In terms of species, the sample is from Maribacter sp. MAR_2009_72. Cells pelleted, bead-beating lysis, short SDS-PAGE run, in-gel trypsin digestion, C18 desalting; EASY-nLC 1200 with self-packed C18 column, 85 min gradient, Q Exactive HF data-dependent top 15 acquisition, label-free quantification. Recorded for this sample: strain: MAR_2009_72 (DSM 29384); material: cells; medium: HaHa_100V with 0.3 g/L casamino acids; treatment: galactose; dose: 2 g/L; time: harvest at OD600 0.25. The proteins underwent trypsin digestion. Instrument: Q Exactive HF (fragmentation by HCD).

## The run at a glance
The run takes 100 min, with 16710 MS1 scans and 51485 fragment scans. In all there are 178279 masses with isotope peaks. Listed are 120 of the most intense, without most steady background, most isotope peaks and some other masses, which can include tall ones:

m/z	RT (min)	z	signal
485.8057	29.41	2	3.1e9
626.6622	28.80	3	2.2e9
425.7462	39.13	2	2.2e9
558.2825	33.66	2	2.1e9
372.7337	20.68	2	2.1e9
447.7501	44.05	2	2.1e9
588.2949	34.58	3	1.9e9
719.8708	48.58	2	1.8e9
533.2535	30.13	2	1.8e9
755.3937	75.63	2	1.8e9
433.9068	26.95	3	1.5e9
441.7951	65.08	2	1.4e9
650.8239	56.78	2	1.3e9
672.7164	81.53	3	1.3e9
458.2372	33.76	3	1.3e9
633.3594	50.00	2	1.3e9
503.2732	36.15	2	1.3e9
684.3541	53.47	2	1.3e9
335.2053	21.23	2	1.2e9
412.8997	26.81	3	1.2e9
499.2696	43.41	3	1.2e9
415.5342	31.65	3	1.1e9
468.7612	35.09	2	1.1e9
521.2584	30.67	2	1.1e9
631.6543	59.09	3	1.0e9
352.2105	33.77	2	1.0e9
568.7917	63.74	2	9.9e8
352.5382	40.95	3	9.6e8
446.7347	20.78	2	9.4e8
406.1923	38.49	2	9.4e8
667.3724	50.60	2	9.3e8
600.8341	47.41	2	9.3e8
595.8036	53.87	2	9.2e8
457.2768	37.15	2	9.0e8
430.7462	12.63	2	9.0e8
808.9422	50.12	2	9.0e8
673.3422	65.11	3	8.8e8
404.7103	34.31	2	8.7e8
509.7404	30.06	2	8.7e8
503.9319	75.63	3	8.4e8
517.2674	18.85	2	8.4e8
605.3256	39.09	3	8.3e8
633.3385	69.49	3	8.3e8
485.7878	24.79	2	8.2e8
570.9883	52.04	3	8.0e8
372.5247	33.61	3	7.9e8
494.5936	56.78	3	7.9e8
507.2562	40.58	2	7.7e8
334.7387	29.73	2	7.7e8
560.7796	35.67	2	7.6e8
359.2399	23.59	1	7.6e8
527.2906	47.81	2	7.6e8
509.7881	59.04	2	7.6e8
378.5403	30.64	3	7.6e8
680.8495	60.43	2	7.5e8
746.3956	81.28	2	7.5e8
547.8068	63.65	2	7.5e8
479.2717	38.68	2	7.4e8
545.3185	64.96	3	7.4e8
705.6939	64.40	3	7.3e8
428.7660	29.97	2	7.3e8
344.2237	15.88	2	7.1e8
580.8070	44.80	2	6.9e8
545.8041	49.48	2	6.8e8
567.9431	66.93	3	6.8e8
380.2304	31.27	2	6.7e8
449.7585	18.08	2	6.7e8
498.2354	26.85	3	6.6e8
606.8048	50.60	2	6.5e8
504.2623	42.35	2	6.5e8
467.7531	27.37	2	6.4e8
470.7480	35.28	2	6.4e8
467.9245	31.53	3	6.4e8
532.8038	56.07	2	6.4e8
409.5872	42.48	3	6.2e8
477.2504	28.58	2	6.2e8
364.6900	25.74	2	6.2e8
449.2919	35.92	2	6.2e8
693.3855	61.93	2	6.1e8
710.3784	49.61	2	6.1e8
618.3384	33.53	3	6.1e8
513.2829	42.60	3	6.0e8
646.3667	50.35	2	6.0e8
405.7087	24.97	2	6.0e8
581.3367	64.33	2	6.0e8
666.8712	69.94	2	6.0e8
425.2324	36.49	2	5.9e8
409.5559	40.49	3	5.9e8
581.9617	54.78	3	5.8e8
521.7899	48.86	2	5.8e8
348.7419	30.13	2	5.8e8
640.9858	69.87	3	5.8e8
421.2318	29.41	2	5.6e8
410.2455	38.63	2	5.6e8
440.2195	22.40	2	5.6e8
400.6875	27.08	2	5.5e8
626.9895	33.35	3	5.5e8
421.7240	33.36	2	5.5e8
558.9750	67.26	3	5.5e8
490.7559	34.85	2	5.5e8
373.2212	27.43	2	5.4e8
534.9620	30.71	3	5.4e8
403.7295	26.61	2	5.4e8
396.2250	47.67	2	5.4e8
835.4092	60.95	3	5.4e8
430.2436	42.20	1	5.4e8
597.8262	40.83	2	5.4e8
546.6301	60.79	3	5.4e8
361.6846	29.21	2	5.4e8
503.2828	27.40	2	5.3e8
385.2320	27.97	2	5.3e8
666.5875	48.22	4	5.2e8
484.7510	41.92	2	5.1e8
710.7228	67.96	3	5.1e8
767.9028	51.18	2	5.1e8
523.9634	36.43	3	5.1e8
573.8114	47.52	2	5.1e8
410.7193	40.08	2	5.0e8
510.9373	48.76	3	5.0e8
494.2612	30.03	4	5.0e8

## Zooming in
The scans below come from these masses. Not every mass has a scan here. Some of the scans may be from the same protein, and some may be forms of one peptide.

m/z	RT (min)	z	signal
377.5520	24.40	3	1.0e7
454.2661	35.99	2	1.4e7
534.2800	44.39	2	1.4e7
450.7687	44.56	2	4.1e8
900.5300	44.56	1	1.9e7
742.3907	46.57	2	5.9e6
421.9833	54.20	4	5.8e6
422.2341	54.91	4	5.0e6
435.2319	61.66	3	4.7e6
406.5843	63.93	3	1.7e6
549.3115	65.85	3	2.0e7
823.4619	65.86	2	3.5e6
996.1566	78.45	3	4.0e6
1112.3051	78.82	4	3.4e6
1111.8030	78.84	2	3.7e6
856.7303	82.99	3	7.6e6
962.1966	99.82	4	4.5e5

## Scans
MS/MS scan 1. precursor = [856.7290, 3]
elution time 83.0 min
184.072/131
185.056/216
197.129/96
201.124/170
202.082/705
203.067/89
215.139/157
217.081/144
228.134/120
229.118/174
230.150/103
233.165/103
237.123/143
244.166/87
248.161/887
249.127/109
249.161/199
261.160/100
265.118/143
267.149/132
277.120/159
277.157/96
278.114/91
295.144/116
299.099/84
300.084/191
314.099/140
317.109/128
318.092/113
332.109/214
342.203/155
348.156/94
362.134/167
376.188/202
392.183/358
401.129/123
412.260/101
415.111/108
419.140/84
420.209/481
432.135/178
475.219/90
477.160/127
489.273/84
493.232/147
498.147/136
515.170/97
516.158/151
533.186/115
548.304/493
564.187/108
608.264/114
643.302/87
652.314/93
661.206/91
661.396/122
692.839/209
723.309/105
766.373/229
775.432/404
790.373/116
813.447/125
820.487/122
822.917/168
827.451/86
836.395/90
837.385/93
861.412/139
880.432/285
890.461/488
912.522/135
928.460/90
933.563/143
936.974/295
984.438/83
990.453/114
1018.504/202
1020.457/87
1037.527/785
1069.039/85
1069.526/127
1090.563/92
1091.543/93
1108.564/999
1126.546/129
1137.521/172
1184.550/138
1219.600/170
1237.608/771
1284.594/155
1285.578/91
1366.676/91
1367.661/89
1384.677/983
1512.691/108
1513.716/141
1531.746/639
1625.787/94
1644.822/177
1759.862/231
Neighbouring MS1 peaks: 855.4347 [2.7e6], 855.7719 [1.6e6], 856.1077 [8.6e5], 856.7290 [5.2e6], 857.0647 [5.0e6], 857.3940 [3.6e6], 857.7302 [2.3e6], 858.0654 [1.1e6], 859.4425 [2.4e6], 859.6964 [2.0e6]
Ranked matches:
  NSDDTYLDLFFEAFDNIKGDTK (prob. 99%)
Labelled peaks: 184.072 [b2-H2O], 185.056 [b2-NH3], 201.124 [int. LD-CO], 202.082 [b2], 203.067 [int. SD], 217.081 [int. DT], 228.134 [int. NI], 229.118 [int. LD], 230.150 [y2-H2O], 233.165 [int. LF-CO], 237.123 [int. TY-CO], 248.161 [y2], 249.161 [int. YL-CO], 261.160 [int. LF], 265.118 [int. TY], 267.149 [int. FF-CO], 277.120 [int. FE], 277.157 [int. YL], 295.144 [int. FF], 299.099 [b3-H2O], 300.084 [b3-NH3], 314.099 [int. DDT-H2O], 317.109 [b3], 318.092 [int. SDD], 332.109 [int. DDT], 342.203 [int. LDL], 348.156 [int. FEA], 376.188 [int. DLF], 392.183 [int. YLD], 415.111 [b4-NH3], 419.140 [int. SDDT], 420.209 [y4], 432.135 [b4], 489.273 [int. LDLF], 493.232 [int. DTYL], 515.170 [b5-H2O], 516.158 [b5-NH3], 533.186 [b5], 548.304 [y5], 661.396 [y6], 692.839 [y12^2], 766.373 [y13^2], 775.432 [y7], 822.917 [y14^2], 880.432 [y15^2], 890.461 [y8], 928.460 [y16-NH3^2], 936.974 [y16^2], 1018.504 [y17^2], 1037.527 [y9], 1069.039 [y18^2], 1090.563 [y10-H2O], 1091.543 [y10-NH3], 1108.564 [y10], 1126.546 [y19^2], 1219.600 [y11-H2O], 1237.608 [y11], 1284.594 [p^2], 1366.676 [y12-H2O], 1367.661 [y12-NH3], 1384.677 [y12], 1531.746 [y13], 1644.822 [y14], 1759.862 [y15]

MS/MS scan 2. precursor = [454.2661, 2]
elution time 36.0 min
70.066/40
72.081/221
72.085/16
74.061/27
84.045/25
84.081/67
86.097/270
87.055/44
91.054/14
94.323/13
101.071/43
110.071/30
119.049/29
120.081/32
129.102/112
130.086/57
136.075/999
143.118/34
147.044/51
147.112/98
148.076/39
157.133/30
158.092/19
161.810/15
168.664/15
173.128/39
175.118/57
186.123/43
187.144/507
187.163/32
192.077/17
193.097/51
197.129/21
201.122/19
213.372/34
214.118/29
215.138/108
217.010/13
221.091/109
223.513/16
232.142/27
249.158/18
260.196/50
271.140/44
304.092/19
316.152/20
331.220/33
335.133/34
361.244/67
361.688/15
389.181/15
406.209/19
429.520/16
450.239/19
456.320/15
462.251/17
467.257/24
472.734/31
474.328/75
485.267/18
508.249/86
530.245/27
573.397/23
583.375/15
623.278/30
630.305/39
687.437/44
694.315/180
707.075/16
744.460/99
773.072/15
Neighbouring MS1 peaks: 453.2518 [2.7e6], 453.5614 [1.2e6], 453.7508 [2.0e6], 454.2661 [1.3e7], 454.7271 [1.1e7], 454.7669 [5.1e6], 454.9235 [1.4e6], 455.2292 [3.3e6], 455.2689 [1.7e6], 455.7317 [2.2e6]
Ranked matches:
  YGNVLTIK (prob. 95%)
  YGNVLTLK (prob. 5%)
I/L variants: identical fragment masses.
Labelled peaks, assuming the first: 72.081 [immonium V], 74.061 [immonium T], 84.081 [immonium K-NH3], 86.097 [immonium L/I], 87.055 [immonium N], 129.102 [y1-H2O], 130.086 [y1-NH3], 136.075 [immonium Y], 147.112 [y1], 186.123 [int. NV-CO], 187.144 [int. LT-CO], 193.097 [a2], 197.129 [int. LT-H2O], 214.118 [int. NV], 215.138 [int. LT], 221.091 [b2], 260.196 [y2], 271.140 [int. GNV], 335.133 [b3], 361.244 [y3], 456.320 [y4-H2O], 474.328 [y4], 573.397 [y5], 687.437 [y6], 744.460 [y7]

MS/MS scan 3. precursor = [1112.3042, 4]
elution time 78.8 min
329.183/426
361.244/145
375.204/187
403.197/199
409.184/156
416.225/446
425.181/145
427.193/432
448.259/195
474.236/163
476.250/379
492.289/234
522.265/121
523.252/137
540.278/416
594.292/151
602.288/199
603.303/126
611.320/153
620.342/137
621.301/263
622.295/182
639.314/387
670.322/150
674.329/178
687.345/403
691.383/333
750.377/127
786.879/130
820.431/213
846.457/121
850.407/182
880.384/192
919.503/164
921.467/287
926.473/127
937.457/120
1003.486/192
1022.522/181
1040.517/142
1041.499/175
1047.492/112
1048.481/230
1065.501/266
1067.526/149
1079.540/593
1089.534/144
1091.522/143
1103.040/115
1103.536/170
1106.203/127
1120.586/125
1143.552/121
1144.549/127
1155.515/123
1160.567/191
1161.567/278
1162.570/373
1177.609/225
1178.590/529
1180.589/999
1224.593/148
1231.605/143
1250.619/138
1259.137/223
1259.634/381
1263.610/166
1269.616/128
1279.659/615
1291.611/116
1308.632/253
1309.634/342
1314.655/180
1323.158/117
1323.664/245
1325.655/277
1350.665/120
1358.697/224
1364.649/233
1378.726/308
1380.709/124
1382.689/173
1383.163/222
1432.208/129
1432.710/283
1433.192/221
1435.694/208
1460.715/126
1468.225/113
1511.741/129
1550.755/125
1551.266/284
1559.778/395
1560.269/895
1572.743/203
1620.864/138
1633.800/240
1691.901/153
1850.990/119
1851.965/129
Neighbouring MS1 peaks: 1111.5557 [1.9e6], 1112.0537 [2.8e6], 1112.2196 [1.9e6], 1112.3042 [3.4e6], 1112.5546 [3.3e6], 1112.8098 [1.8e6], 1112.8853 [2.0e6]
Ranked matches:
  TLNFYPNSQIFPSAFAQYDQFLTEN(deam)KVVTGTTEAQMITK isolated at M+2 (prob. 80%)
Labelled peaks: 329.183 [b3], 361.244 [y3], 375.204 [int. LNF], 403.197 [int. FPSA], 425.181 [int. NFY], 427.193 [int. PNSQ], 448.259 [a4], 474.236 [int. QMIT], 476.250 [b4], 492.289 [y4], 540.278 [y10^2], 611.320 [a5], 620.342 [y5], 621.301 [b5-H2O], 622.295 [b5-NH3], 639.314 [b5], 687.345 [int. PNSQIF], 691.383 [y6], 820.431 [y7], 850.407 [b7], 921.467 [y8], 926.473 [y17^2], 937.457 [b8], 1022.522 [y9], 1040.517 [y28^3], 1047.492 [b9-H2O], 1048.481 [b9-NH3], 1065.501 [b9], 1079.540 [y10], 1089.534 [y29^3], 1120.586 [y20^2], 1160.567 [b10-H2O], 1161.567 [b10-NH3], 1162.570 [y11-H2O], 1178.590 [b10], 1180.589 [y11], 1250.619 [y22-H2O^2], 1259.634 [y22^2], 1279.659 [y12], 1308.632 [b11-NH3], 1309.634 [b11-NH3 iso1], 1314.655 [y23-H2O^2], 1323.664 [y23^2], 1325.655 [b11], 1350.665 [y24-NH3^2], 1378.726 [y13], 1432.710 [y25^2], 1468.225 [y26^2], 1511.741 [y27^2], 1551.266 [y28-H2O^2], 1560.269 [y28^2], 1633.800 [y29^2], 1851.965 [y17]

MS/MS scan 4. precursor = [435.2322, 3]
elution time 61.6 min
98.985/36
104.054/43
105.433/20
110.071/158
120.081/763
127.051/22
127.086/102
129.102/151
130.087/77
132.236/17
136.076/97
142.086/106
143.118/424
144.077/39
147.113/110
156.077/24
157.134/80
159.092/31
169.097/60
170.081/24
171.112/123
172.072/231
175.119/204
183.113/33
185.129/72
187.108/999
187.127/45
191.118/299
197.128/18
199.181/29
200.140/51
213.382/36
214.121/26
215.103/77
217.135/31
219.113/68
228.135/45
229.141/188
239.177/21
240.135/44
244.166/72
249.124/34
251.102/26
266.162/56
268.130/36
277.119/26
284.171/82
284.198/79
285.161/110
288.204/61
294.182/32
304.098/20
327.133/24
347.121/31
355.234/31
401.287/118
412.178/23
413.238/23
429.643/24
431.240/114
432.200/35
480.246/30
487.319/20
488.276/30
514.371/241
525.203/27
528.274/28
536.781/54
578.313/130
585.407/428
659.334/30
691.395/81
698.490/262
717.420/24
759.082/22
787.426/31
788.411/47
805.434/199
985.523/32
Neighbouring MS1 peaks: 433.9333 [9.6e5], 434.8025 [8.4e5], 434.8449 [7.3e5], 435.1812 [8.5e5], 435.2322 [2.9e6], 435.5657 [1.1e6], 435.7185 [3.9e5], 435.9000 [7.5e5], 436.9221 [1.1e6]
Ranked matches:
  DVNGINLFFHK (prob. 99%)
Labelled peaks: 110.071 [immonium H], 120.081 [immonium F], 129.102 [y1-H2O], 130.087 [y1-NH3], 147.113 [y1], 187.108 [a2], 215.103 [b2], 266.162 [y2-H2O], 284.171 [y2], 431.240 [y3], 432.200 [int. FFH], 488.276 [y8^2], 536.781 [y9-NH3^2], 578.313 [y4], 691.395 [y5], 788.411 [y6-NH3], 805.434 [y6]
Apparently also in the isolation window: GIIAILIR (2+), giving 171.112 [b2], 175.119 [y1], 284.198 [b3], 288.204 [y2], 355.234 [b4], 401.287 [y3], 514.371 [y4], 585.407 [y5], 698.490 [y6]

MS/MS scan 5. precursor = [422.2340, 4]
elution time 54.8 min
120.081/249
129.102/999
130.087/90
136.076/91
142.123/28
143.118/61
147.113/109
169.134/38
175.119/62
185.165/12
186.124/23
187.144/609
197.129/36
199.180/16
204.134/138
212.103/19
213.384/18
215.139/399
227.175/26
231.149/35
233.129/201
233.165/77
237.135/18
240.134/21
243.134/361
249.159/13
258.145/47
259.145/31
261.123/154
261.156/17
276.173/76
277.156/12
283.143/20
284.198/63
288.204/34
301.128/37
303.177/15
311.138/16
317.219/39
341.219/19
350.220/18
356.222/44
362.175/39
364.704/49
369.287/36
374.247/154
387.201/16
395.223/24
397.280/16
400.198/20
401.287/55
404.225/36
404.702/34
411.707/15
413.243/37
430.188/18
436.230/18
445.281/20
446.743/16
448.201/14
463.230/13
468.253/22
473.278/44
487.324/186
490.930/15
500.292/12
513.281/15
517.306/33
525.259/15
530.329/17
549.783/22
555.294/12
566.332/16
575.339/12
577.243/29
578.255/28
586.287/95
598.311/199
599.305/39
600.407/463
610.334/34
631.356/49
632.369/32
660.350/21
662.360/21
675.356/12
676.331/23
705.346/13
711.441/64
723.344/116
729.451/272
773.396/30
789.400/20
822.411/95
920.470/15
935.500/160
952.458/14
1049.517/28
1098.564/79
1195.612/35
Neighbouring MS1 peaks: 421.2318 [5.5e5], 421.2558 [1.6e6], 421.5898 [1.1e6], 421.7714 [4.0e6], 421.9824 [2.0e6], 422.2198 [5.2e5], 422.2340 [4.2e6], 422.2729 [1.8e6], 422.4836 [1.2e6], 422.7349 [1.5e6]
Ranked matches:
  TLFKPYLVHYFEK isolated at M+1 (prob. 99%)
Labelled peaks: 120.081 [immonium F], 129.102 [y1-H2O], 130.087 [y1-NH3], 136.076 [immonium Y], 147.113 [y1], 187.144 [a2], 197.129 [b2-H2O], 215.139 [b2], 258.145 [y2-H2O], 350.220 [int. LVH], 362.175 [y5^2], 400.198 [int. VHY], 411.707 [y6^2], 448.201 [int. HYF], 468.253 [y7^2], 473.278 [b4-NH3], 490.930 [y11^3], 513.281 [int. YLVH], 549.783 [y8^2], 577.243 [int. HYFE], 586.287 [y4], 598.311 [y9^2], 610.334 [int. PYLVH], 662.360 [y10^2], 723.344 [y5], 773.396 [int. PYLVHY], 822.411 [y6], 935.500 [y7], 1098.564 [y8], 1195.612 [y9]

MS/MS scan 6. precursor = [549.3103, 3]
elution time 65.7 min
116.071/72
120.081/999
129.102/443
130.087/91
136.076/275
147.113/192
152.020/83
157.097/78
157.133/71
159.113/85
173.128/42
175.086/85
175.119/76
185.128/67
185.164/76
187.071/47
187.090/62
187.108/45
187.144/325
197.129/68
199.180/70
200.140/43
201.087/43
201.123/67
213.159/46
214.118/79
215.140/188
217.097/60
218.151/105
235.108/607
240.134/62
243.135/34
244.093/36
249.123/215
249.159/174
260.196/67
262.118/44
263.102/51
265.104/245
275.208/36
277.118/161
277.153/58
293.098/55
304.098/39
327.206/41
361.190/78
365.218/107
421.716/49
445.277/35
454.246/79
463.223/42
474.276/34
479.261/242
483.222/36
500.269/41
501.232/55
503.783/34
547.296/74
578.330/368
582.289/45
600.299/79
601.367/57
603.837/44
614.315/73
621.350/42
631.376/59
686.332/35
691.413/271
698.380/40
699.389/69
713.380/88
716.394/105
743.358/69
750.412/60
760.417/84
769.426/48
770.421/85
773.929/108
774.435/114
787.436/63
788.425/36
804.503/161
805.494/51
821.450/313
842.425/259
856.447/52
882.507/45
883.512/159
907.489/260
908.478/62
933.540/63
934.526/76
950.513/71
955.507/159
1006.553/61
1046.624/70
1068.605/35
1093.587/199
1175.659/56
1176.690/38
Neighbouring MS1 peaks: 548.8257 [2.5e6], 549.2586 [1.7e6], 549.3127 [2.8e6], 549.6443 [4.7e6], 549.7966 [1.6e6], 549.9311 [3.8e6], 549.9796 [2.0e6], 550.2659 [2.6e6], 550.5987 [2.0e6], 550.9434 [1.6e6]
Ranked matches:
  VGGEKELELLVNFAK (prob. 99%)
Labelled peaks: 120.081 [immonium F], 129.102 [a2], 130.087 [y1-NH3], 147.113 [y1], 157.097 [b2], 200.140 [y2-H2O], 201.123 [y2-NH3], 214.118 [b3], 218.151 [y2], 240.134 [y4^2], 244.093 [int. GGE], 365.218 [y3], 421.716 [b8^2], 479.261 [y4], 500.269 [int. EKEL], 578.330 [y5], 582.289 [b6-H2O], 600.299 [b6], 691.413 [y6], 713.380 [b7], 750.412 [b14^2], 773.929 [y14^2], 774.435 [y14^2 iso1], 804.503 [y7], 842.425 [b8], 933.540 [y8], 955.507 [b9], 1046.624 [y9], 1175.659 [y10]

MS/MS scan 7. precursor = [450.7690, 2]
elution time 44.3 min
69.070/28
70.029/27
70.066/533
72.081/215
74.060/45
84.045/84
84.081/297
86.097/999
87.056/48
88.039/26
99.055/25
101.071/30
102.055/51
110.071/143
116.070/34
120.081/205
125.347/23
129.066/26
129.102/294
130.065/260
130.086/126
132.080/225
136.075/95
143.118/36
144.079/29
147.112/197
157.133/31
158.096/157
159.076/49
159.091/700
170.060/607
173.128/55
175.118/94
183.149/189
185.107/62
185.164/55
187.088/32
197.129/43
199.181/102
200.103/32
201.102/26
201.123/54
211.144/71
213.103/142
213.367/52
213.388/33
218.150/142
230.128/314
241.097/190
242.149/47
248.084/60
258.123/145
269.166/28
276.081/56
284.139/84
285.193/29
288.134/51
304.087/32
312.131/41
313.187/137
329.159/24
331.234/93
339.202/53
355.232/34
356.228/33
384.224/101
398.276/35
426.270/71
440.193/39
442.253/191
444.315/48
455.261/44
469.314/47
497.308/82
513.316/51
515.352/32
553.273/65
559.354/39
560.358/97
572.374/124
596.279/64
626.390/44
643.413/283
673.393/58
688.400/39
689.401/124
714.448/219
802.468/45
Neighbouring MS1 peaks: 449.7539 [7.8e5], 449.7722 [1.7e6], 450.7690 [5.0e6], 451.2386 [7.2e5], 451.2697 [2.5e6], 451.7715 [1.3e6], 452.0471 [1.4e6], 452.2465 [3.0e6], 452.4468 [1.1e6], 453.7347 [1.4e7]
Ranked matches:
  WAAGALLAK (prob. 99%)
Labelled peaks: 84.081 [immonium K-NH3], 86.097 [immonium L/I], 129.102 [y1-H2O], 130.086 [y1-NH3], 147.112 [y1], 159.091 [immonium W], 200.103 [int. AAG], 201.123 [y2-NH3], 218.150 [y2], 230.128 [a2], 242.149 [int. GAL], 258.123 [b2], 313.187 [int. AGAL], 329.159 [b3], 331.234 [y3], 355.232 [int. GALL], 442.253 [p-NH3^2], 444.315 [y4], 515.352 [y5], 572.374 [y6], 626.390 [y7-NH3], 643.413 [y7], 714.448 [y8]

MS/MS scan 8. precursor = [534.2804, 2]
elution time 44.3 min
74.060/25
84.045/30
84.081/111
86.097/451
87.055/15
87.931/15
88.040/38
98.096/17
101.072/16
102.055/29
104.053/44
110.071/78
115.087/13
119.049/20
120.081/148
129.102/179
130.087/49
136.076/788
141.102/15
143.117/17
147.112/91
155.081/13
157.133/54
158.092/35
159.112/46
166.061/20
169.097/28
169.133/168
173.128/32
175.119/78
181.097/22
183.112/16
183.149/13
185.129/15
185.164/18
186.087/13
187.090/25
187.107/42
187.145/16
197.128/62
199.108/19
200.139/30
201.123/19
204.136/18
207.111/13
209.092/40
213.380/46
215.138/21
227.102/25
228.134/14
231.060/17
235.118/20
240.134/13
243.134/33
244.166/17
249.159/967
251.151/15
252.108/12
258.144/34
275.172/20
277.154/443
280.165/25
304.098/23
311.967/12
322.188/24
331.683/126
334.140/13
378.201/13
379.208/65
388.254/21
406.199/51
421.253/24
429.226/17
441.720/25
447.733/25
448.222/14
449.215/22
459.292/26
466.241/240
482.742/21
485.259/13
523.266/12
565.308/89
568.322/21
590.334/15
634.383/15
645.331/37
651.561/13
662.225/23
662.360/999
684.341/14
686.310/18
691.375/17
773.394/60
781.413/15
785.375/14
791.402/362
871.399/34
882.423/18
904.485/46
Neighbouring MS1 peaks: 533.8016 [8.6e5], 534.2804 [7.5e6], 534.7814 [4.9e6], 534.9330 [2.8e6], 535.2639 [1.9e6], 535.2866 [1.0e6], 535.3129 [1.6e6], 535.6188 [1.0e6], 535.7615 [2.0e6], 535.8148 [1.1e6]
Ranked matches:
  YLEPVSGFR (prob. 99%)
Labelled peaks: 84.045 [immonium E-H2O], 86.097 [immonium L/I], 102.055 [immonium E], 120.081 [immonium F], 136.076 [immonium Y], 158.092 [y1-NH3], 159.112 [int. VS-CO], 169.133 [int. PV-CO], 175.119 [y1], 187.107 [int. VS], 197.128 [int. PV], 199.108 [int. EP-CO], 209.092 [int. EP-H2O], 215.138 [int. LE-CO], 227.102 [int. EP], 243.134 [int. LE], 249.159 [a2], 277.154 [b2], 322.188 [y2], 331.683 [y6^2], 378.201 [a3], 379.208 [y3], 406.199 [b3], 449.215 [y4-NH3], 466.241 [y4], 565.308 [y5], 645.331 [y6-NH3], 662.360 [y6], 773.394 [y7-H2O], 791.402 [y7], 904.485 [y8]
Apparently also in the isolation window: APTPETPSMTMALQK (3+), giving 147.112 [y1], 169.097 [b2], 275.172 [y2], 388.254 [y3], 459.292 [y4], 590.334 [y5], 691.375 [y6]

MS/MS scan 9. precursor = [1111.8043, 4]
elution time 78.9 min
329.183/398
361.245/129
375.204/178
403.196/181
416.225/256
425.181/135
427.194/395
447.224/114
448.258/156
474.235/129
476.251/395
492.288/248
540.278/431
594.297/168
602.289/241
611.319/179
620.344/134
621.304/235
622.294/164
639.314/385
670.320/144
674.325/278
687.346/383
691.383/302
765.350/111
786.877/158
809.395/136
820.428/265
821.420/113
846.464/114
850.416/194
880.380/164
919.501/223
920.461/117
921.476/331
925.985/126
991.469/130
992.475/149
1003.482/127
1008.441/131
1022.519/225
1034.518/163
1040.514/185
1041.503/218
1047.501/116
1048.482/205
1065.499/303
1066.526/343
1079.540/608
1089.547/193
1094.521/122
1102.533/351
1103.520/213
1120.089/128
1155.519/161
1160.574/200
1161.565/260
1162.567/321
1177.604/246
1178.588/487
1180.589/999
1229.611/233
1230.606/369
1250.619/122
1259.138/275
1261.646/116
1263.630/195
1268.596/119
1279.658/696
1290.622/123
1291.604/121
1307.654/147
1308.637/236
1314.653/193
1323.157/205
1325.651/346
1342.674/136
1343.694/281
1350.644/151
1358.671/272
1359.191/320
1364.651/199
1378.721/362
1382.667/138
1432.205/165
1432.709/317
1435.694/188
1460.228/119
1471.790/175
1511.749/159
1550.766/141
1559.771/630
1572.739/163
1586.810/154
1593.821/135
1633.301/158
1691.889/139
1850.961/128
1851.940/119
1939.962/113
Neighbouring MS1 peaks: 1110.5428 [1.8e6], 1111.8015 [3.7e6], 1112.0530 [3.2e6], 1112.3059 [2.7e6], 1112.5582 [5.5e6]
Ranked matches:
  TLNFYPNSQIFPSAFAQYDQFLTENKVVTGTTEAQMITK isolated at M+1 (prob. 99%)
Labelled peaks: 329.183 [b3], 361.245 [y3], 375.204 [int. LNF], 403.196 [int. FPSA], 425.181 [int. NFY], 427.194 [int. PNSQ], 448.258 [a4], 474.235 [int. PSAFA], 476.251 [b4], 492.288 [y4], 540.278 [y10^2], 611.319 [a5], 620.344 [y5], 621.304 [b5-H2O], 622.294 [b5-NH3], 639.314 [b5], 687.346 [int. PNSQIF], 691.383 [y6], 820.428 [y7], 850.416 [b7], 921.476 [y8], 925.985 [y17^2], 1022.519 [y9], 1047.501 [b9-H2O], 1048.482 [b9-NH3], 1065.499 [b9], 1079.540 [y10], 1120.089 [y20^2], 1160.574 [b10-H2O], 1161.565 [b10-NH3], 1162.567 [y11-H2O], 1177.604 [y21^2], 1178.588 [b10], 1180.589 [y11], 1250.619 [y22-NH3^2], 1259.138 [y22^2], 1261.646 [y12-H2O], 1279.658 [y12], 1307.654 [b11-H2O], 1308.637 [b11-NH3], 1314.653 [y23-NH3^2], 1323.157 [y23^2], 1325.651 [b11], 1358.671 [y24^2], 1378.721 [y13], 1432.205 [y25^2], 1432.709 [y25^2 iso1], 1550.766 [y28-H2O^2], 1559.771 [y28^2], 1633.301 [y29^2], 1850.961 [y17]

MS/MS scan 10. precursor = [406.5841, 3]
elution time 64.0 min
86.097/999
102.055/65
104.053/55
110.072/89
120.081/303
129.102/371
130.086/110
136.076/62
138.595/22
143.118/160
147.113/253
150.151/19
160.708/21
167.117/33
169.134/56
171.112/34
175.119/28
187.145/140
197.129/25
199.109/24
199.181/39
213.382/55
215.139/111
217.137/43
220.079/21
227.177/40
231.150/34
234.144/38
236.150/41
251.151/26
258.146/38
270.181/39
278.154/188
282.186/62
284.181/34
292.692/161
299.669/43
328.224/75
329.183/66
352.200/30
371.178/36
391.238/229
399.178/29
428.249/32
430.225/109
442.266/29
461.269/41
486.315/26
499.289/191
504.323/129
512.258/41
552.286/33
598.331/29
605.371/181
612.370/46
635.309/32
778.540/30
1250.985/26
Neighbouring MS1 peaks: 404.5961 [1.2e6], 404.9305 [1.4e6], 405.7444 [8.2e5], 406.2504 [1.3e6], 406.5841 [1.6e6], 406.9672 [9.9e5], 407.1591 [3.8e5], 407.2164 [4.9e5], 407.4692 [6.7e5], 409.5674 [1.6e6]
Ranked matches:
  GIKEAITLLMK isolated at M+1 (prob. 99%)
Labelled peaks: 86.097 [immonium L/I], 102.055 [immonium E], 104.053 [immonium M], 129.102 [y1-H2O], 130.086 [y1-NH3], 143.118 [a2], 147.113 [y1], 171.112 [b2], 187.145 [int. IT-CO], 197.129 [int. IT-H2O], 199.181 [int. LL-CO], 215.139 [int. IT], 227.177 [int. LL], 258.146 [int. KE], 278.154 [y2], 282.186 [b3-NH3], 328.224 [int. ITL], 329.183 [int. KEA], 391.238 [y3], 428.249 [b4], 442.266 [int. IKEA], 499.289 [b5], 504.323 [y4], 605.371 [y5], 612.370 [b6]

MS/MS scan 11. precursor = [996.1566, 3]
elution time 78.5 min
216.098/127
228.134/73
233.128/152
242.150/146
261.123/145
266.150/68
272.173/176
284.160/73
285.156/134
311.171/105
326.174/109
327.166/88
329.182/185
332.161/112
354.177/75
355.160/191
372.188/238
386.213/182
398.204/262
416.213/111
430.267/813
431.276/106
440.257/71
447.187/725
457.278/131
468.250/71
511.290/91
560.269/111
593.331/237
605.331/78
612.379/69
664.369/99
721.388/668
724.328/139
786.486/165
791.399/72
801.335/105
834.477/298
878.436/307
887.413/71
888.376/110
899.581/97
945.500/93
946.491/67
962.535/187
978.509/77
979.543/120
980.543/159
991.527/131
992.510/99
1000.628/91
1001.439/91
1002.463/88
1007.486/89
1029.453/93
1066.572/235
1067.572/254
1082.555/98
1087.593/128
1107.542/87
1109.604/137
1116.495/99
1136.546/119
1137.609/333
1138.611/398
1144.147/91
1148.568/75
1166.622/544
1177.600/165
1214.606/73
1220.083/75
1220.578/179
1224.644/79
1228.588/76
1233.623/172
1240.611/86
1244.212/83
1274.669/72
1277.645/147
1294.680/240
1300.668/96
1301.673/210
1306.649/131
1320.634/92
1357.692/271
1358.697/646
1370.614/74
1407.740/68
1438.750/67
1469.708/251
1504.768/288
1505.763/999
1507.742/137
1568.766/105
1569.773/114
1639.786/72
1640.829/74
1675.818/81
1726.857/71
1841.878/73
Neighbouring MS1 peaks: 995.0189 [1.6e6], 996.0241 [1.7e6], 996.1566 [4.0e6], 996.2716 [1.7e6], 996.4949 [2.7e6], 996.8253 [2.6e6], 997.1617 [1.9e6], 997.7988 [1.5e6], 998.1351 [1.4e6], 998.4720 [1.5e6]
Ranked matches: not identified

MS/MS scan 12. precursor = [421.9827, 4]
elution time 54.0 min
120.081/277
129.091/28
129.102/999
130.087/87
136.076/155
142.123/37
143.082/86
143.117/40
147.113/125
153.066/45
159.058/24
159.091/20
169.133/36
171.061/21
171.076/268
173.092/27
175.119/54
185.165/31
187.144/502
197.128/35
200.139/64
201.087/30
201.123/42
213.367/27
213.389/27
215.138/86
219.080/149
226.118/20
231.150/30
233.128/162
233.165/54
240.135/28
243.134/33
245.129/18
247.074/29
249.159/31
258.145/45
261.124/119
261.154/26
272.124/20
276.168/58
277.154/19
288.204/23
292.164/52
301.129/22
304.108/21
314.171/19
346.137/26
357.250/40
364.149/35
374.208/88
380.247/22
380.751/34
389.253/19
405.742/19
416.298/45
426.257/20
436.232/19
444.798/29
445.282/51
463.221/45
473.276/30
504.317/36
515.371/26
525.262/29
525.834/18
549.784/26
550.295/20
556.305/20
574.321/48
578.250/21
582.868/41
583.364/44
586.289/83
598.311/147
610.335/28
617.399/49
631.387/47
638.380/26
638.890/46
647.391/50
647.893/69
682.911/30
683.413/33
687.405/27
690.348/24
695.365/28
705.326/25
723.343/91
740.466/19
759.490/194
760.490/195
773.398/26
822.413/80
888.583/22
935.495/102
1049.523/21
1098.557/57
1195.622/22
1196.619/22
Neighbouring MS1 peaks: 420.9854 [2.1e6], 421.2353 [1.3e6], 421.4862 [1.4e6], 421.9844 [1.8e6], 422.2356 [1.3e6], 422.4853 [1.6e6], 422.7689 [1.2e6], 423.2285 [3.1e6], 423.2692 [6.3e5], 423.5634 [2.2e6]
Ranked matches:
  TLFKPYLVHYFEK (prob. 99%)
Labelled peaks: 120.081 [immonium F], 129.102 [y1-H2O], 130.087 [y1-NH3], 136.076 [immonium Y], 147.113 [y1], 187.144 [a2], 197.128 [b2-H2O], 215.138 [b2], 258.145 [y2-H2O], 374.208 [int. PYL], 389.253 [int. LFK], 473.276 [b4-NH3], 549.784 [y8^2], 586.289 [y4], 598.311 [y9^2], 610.335 [int. PYLVH], 705.326 [y5-H2O], 723.343 [y5], 773.398 [int. PYLVHY], 822.413 [y6], 935.495 [y7], 1098.557 [y8], 1195.622 [y9], 1196.619 [y9 iso1]

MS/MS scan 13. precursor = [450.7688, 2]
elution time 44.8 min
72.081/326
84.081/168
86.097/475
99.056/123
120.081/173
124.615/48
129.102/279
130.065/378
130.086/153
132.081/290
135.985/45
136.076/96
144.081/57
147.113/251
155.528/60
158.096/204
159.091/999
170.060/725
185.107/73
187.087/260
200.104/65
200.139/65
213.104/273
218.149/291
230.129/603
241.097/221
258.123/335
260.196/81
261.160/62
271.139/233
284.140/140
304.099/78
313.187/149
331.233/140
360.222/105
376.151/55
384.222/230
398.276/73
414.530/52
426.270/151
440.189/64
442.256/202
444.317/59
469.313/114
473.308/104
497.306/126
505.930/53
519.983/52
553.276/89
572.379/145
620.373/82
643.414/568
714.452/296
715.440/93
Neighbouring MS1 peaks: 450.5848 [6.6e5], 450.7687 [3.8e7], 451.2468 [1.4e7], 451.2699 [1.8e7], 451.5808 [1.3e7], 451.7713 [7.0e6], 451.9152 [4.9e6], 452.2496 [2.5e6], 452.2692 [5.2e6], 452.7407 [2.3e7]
The same precursor as scan 7. The peaks in common include scan 7's b2, y1, y2, y3, y4, y6, y7 and y8.
Ranked matches:
  WAAGALLAK (prob. 99%)
Labelled peaks: 84.081 [immonium K-NH3], 86.097 [immonium L/I], 129.102 [y1-H2O], 130.086 [y1-NH3], 147.113 [y1], 159.091 [immonium W], 200.104 [int. AAG], 200.139 [y2-H2O], 218.149 [y2], 230.129 [a2], 258.123 [b2], 271.139 [int. AAGA], 313.187 [int. AGAL], 331.233 [y3], 442.256 [p-NH3^2], 444.317 [y4], 572.379 [y6], 643.414 [y7], 714.452 [y8]

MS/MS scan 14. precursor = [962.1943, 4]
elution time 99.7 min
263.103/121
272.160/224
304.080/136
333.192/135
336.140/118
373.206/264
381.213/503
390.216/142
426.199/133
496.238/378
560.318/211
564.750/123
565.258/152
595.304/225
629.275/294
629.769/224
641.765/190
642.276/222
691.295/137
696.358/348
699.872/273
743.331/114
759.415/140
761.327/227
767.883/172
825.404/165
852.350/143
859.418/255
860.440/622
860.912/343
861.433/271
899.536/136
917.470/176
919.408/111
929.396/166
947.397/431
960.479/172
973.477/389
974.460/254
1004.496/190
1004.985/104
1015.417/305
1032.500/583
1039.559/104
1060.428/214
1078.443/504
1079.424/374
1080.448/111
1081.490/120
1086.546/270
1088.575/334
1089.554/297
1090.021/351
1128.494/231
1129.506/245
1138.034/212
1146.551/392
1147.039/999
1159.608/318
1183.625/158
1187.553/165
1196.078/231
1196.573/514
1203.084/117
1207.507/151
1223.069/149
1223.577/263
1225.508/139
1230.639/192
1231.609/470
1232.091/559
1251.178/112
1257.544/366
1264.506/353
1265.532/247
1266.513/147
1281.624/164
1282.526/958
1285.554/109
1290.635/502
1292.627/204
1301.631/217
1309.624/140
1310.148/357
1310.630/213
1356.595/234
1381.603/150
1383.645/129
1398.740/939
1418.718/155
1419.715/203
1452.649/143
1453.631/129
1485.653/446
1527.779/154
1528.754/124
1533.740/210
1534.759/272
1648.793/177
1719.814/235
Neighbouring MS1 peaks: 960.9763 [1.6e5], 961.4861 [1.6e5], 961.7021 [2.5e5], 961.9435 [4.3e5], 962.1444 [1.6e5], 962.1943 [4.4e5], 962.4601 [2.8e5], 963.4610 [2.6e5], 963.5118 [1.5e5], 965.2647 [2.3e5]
Ranked matches: unknown

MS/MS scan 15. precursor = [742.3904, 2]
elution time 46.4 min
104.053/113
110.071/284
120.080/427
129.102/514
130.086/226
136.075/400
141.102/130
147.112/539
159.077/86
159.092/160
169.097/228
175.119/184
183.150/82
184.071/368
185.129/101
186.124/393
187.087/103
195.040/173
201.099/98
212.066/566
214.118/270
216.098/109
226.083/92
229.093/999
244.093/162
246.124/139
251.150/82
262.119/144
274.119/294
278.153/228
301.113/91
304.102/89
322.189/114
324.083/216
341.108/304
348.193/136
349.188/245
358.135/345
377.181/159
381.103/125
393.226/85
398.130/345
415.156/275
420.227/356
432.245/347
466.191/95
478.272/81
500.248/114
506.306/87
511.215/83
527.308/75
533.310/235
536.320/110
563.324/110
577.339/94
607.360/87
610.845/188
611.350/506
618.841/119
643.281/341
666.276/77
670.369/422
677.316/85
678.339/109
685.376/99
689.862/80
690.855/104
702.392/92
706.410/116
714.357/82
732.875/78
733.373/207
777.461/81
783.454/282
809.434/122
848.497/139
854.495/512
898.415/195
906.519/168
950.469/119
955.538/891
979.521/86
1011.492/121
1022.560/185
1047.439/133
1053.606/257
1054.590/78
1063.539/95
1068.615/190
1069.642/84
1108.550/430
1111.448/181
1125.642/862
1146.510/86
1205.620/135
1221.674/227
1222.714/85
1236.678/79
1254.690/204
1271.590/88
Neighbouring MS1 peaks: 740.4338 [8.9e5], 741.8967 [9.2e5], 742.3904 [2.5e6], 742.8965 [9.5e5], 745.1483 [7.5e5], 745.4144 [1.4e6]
Ranked matches:
  NNEGLTALHLAAMK isolated at M+1 (prob. 99%)
Labelled peaks: 104.053 [immonium M], 110.071 [immonium H], 129.102 [y1-H2O], 130.086 [y1-NH3], 147.112 [y1], 185.129 [int. AL], 201.099 [a2], 212.066 [b2-NH3], 216.098 [int. NE-CO], 226.083 [int. NE-H2O], 229.093 [b2], 244.093 [int. NE], 251.150 [int. LH], 274.119 [int. AAM], 278.153 [y2], 301.113 [int. NEG], 322.189 [int. ALH], 341.108 [b3-NH3], 349.188 [y3], 358.135 [b3], 393.226 [int. HLAA], 398.130 [b4-NH3], 415.156 [b4], 420.227 [y4], 478.272 [y9^2], 511.215 [b5-NH3], 533.310 [y5], 563.324 [y11^2], 618.841 [y12-H2O^2], 670.369 [y6], 733.373 [p-NH3^2], 783.454 [y7], 854.495 [y8], 950.469 [b9], 955.538 [y9], 1068.615 [y10], 1125.642 [y11], 1205.620 [b12], 1236.678 [y12-H2O], 1254.690 [y12]

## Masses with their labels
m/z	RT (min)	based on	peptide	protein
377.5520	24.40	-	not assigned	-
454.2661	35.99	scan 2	YGNVLTIK	AraC-type DNA-binding protein (A0ABY0UXV7)
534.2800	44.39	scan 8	YLEPVSGFR	-
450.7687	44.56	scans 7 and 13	WAAGALLAK	-
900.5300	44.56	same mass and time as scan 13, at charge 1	WAAGALLAK	-
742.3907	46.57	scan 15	NNEGLTALHLAAMK isolated at M+1	-
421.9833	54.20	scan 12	TLFKPYLVHYFEK	-
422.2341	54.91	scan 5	TLFKPYLVHYFEK isolated at M+1	-
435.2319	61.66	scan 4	DVNGINLFFHK	AraC-type DNA-binding protein (A0ABY0UXV7)
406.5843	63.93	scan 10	GIKEAITLLMK isolated at M+1	-
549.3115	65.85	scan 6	VGGEKELELLVNFAK	-
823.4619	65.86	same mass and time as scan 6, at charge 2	VGGEKELELLVNFAK	-
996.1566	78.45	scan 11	not assigned	-
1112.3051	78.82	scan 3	TLNFYPNSQIFPSAFAQYDQFLTEN(deam)KVVTGTTEAQMITK isolated at M+2 (uncertain)	-
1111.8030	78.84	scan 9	TLNFYPNSQIFPSAFAQYDQFLTENKVVTGTTEAQMITK isolated at M+1	-
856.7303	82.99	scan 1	NSDDTYLDLFFEAFDNIKGDTK	-
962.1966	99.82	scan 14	not assigned	-

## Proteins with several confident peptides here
- Scans 2 and 4: 2 peptides of AraC-type DNA-binding protein (SAMN05192545_3498, A0ABY0UXV7, Maribacter dokdonensis). These scans cover residues 118-125 and 163-173 of its 349 residues.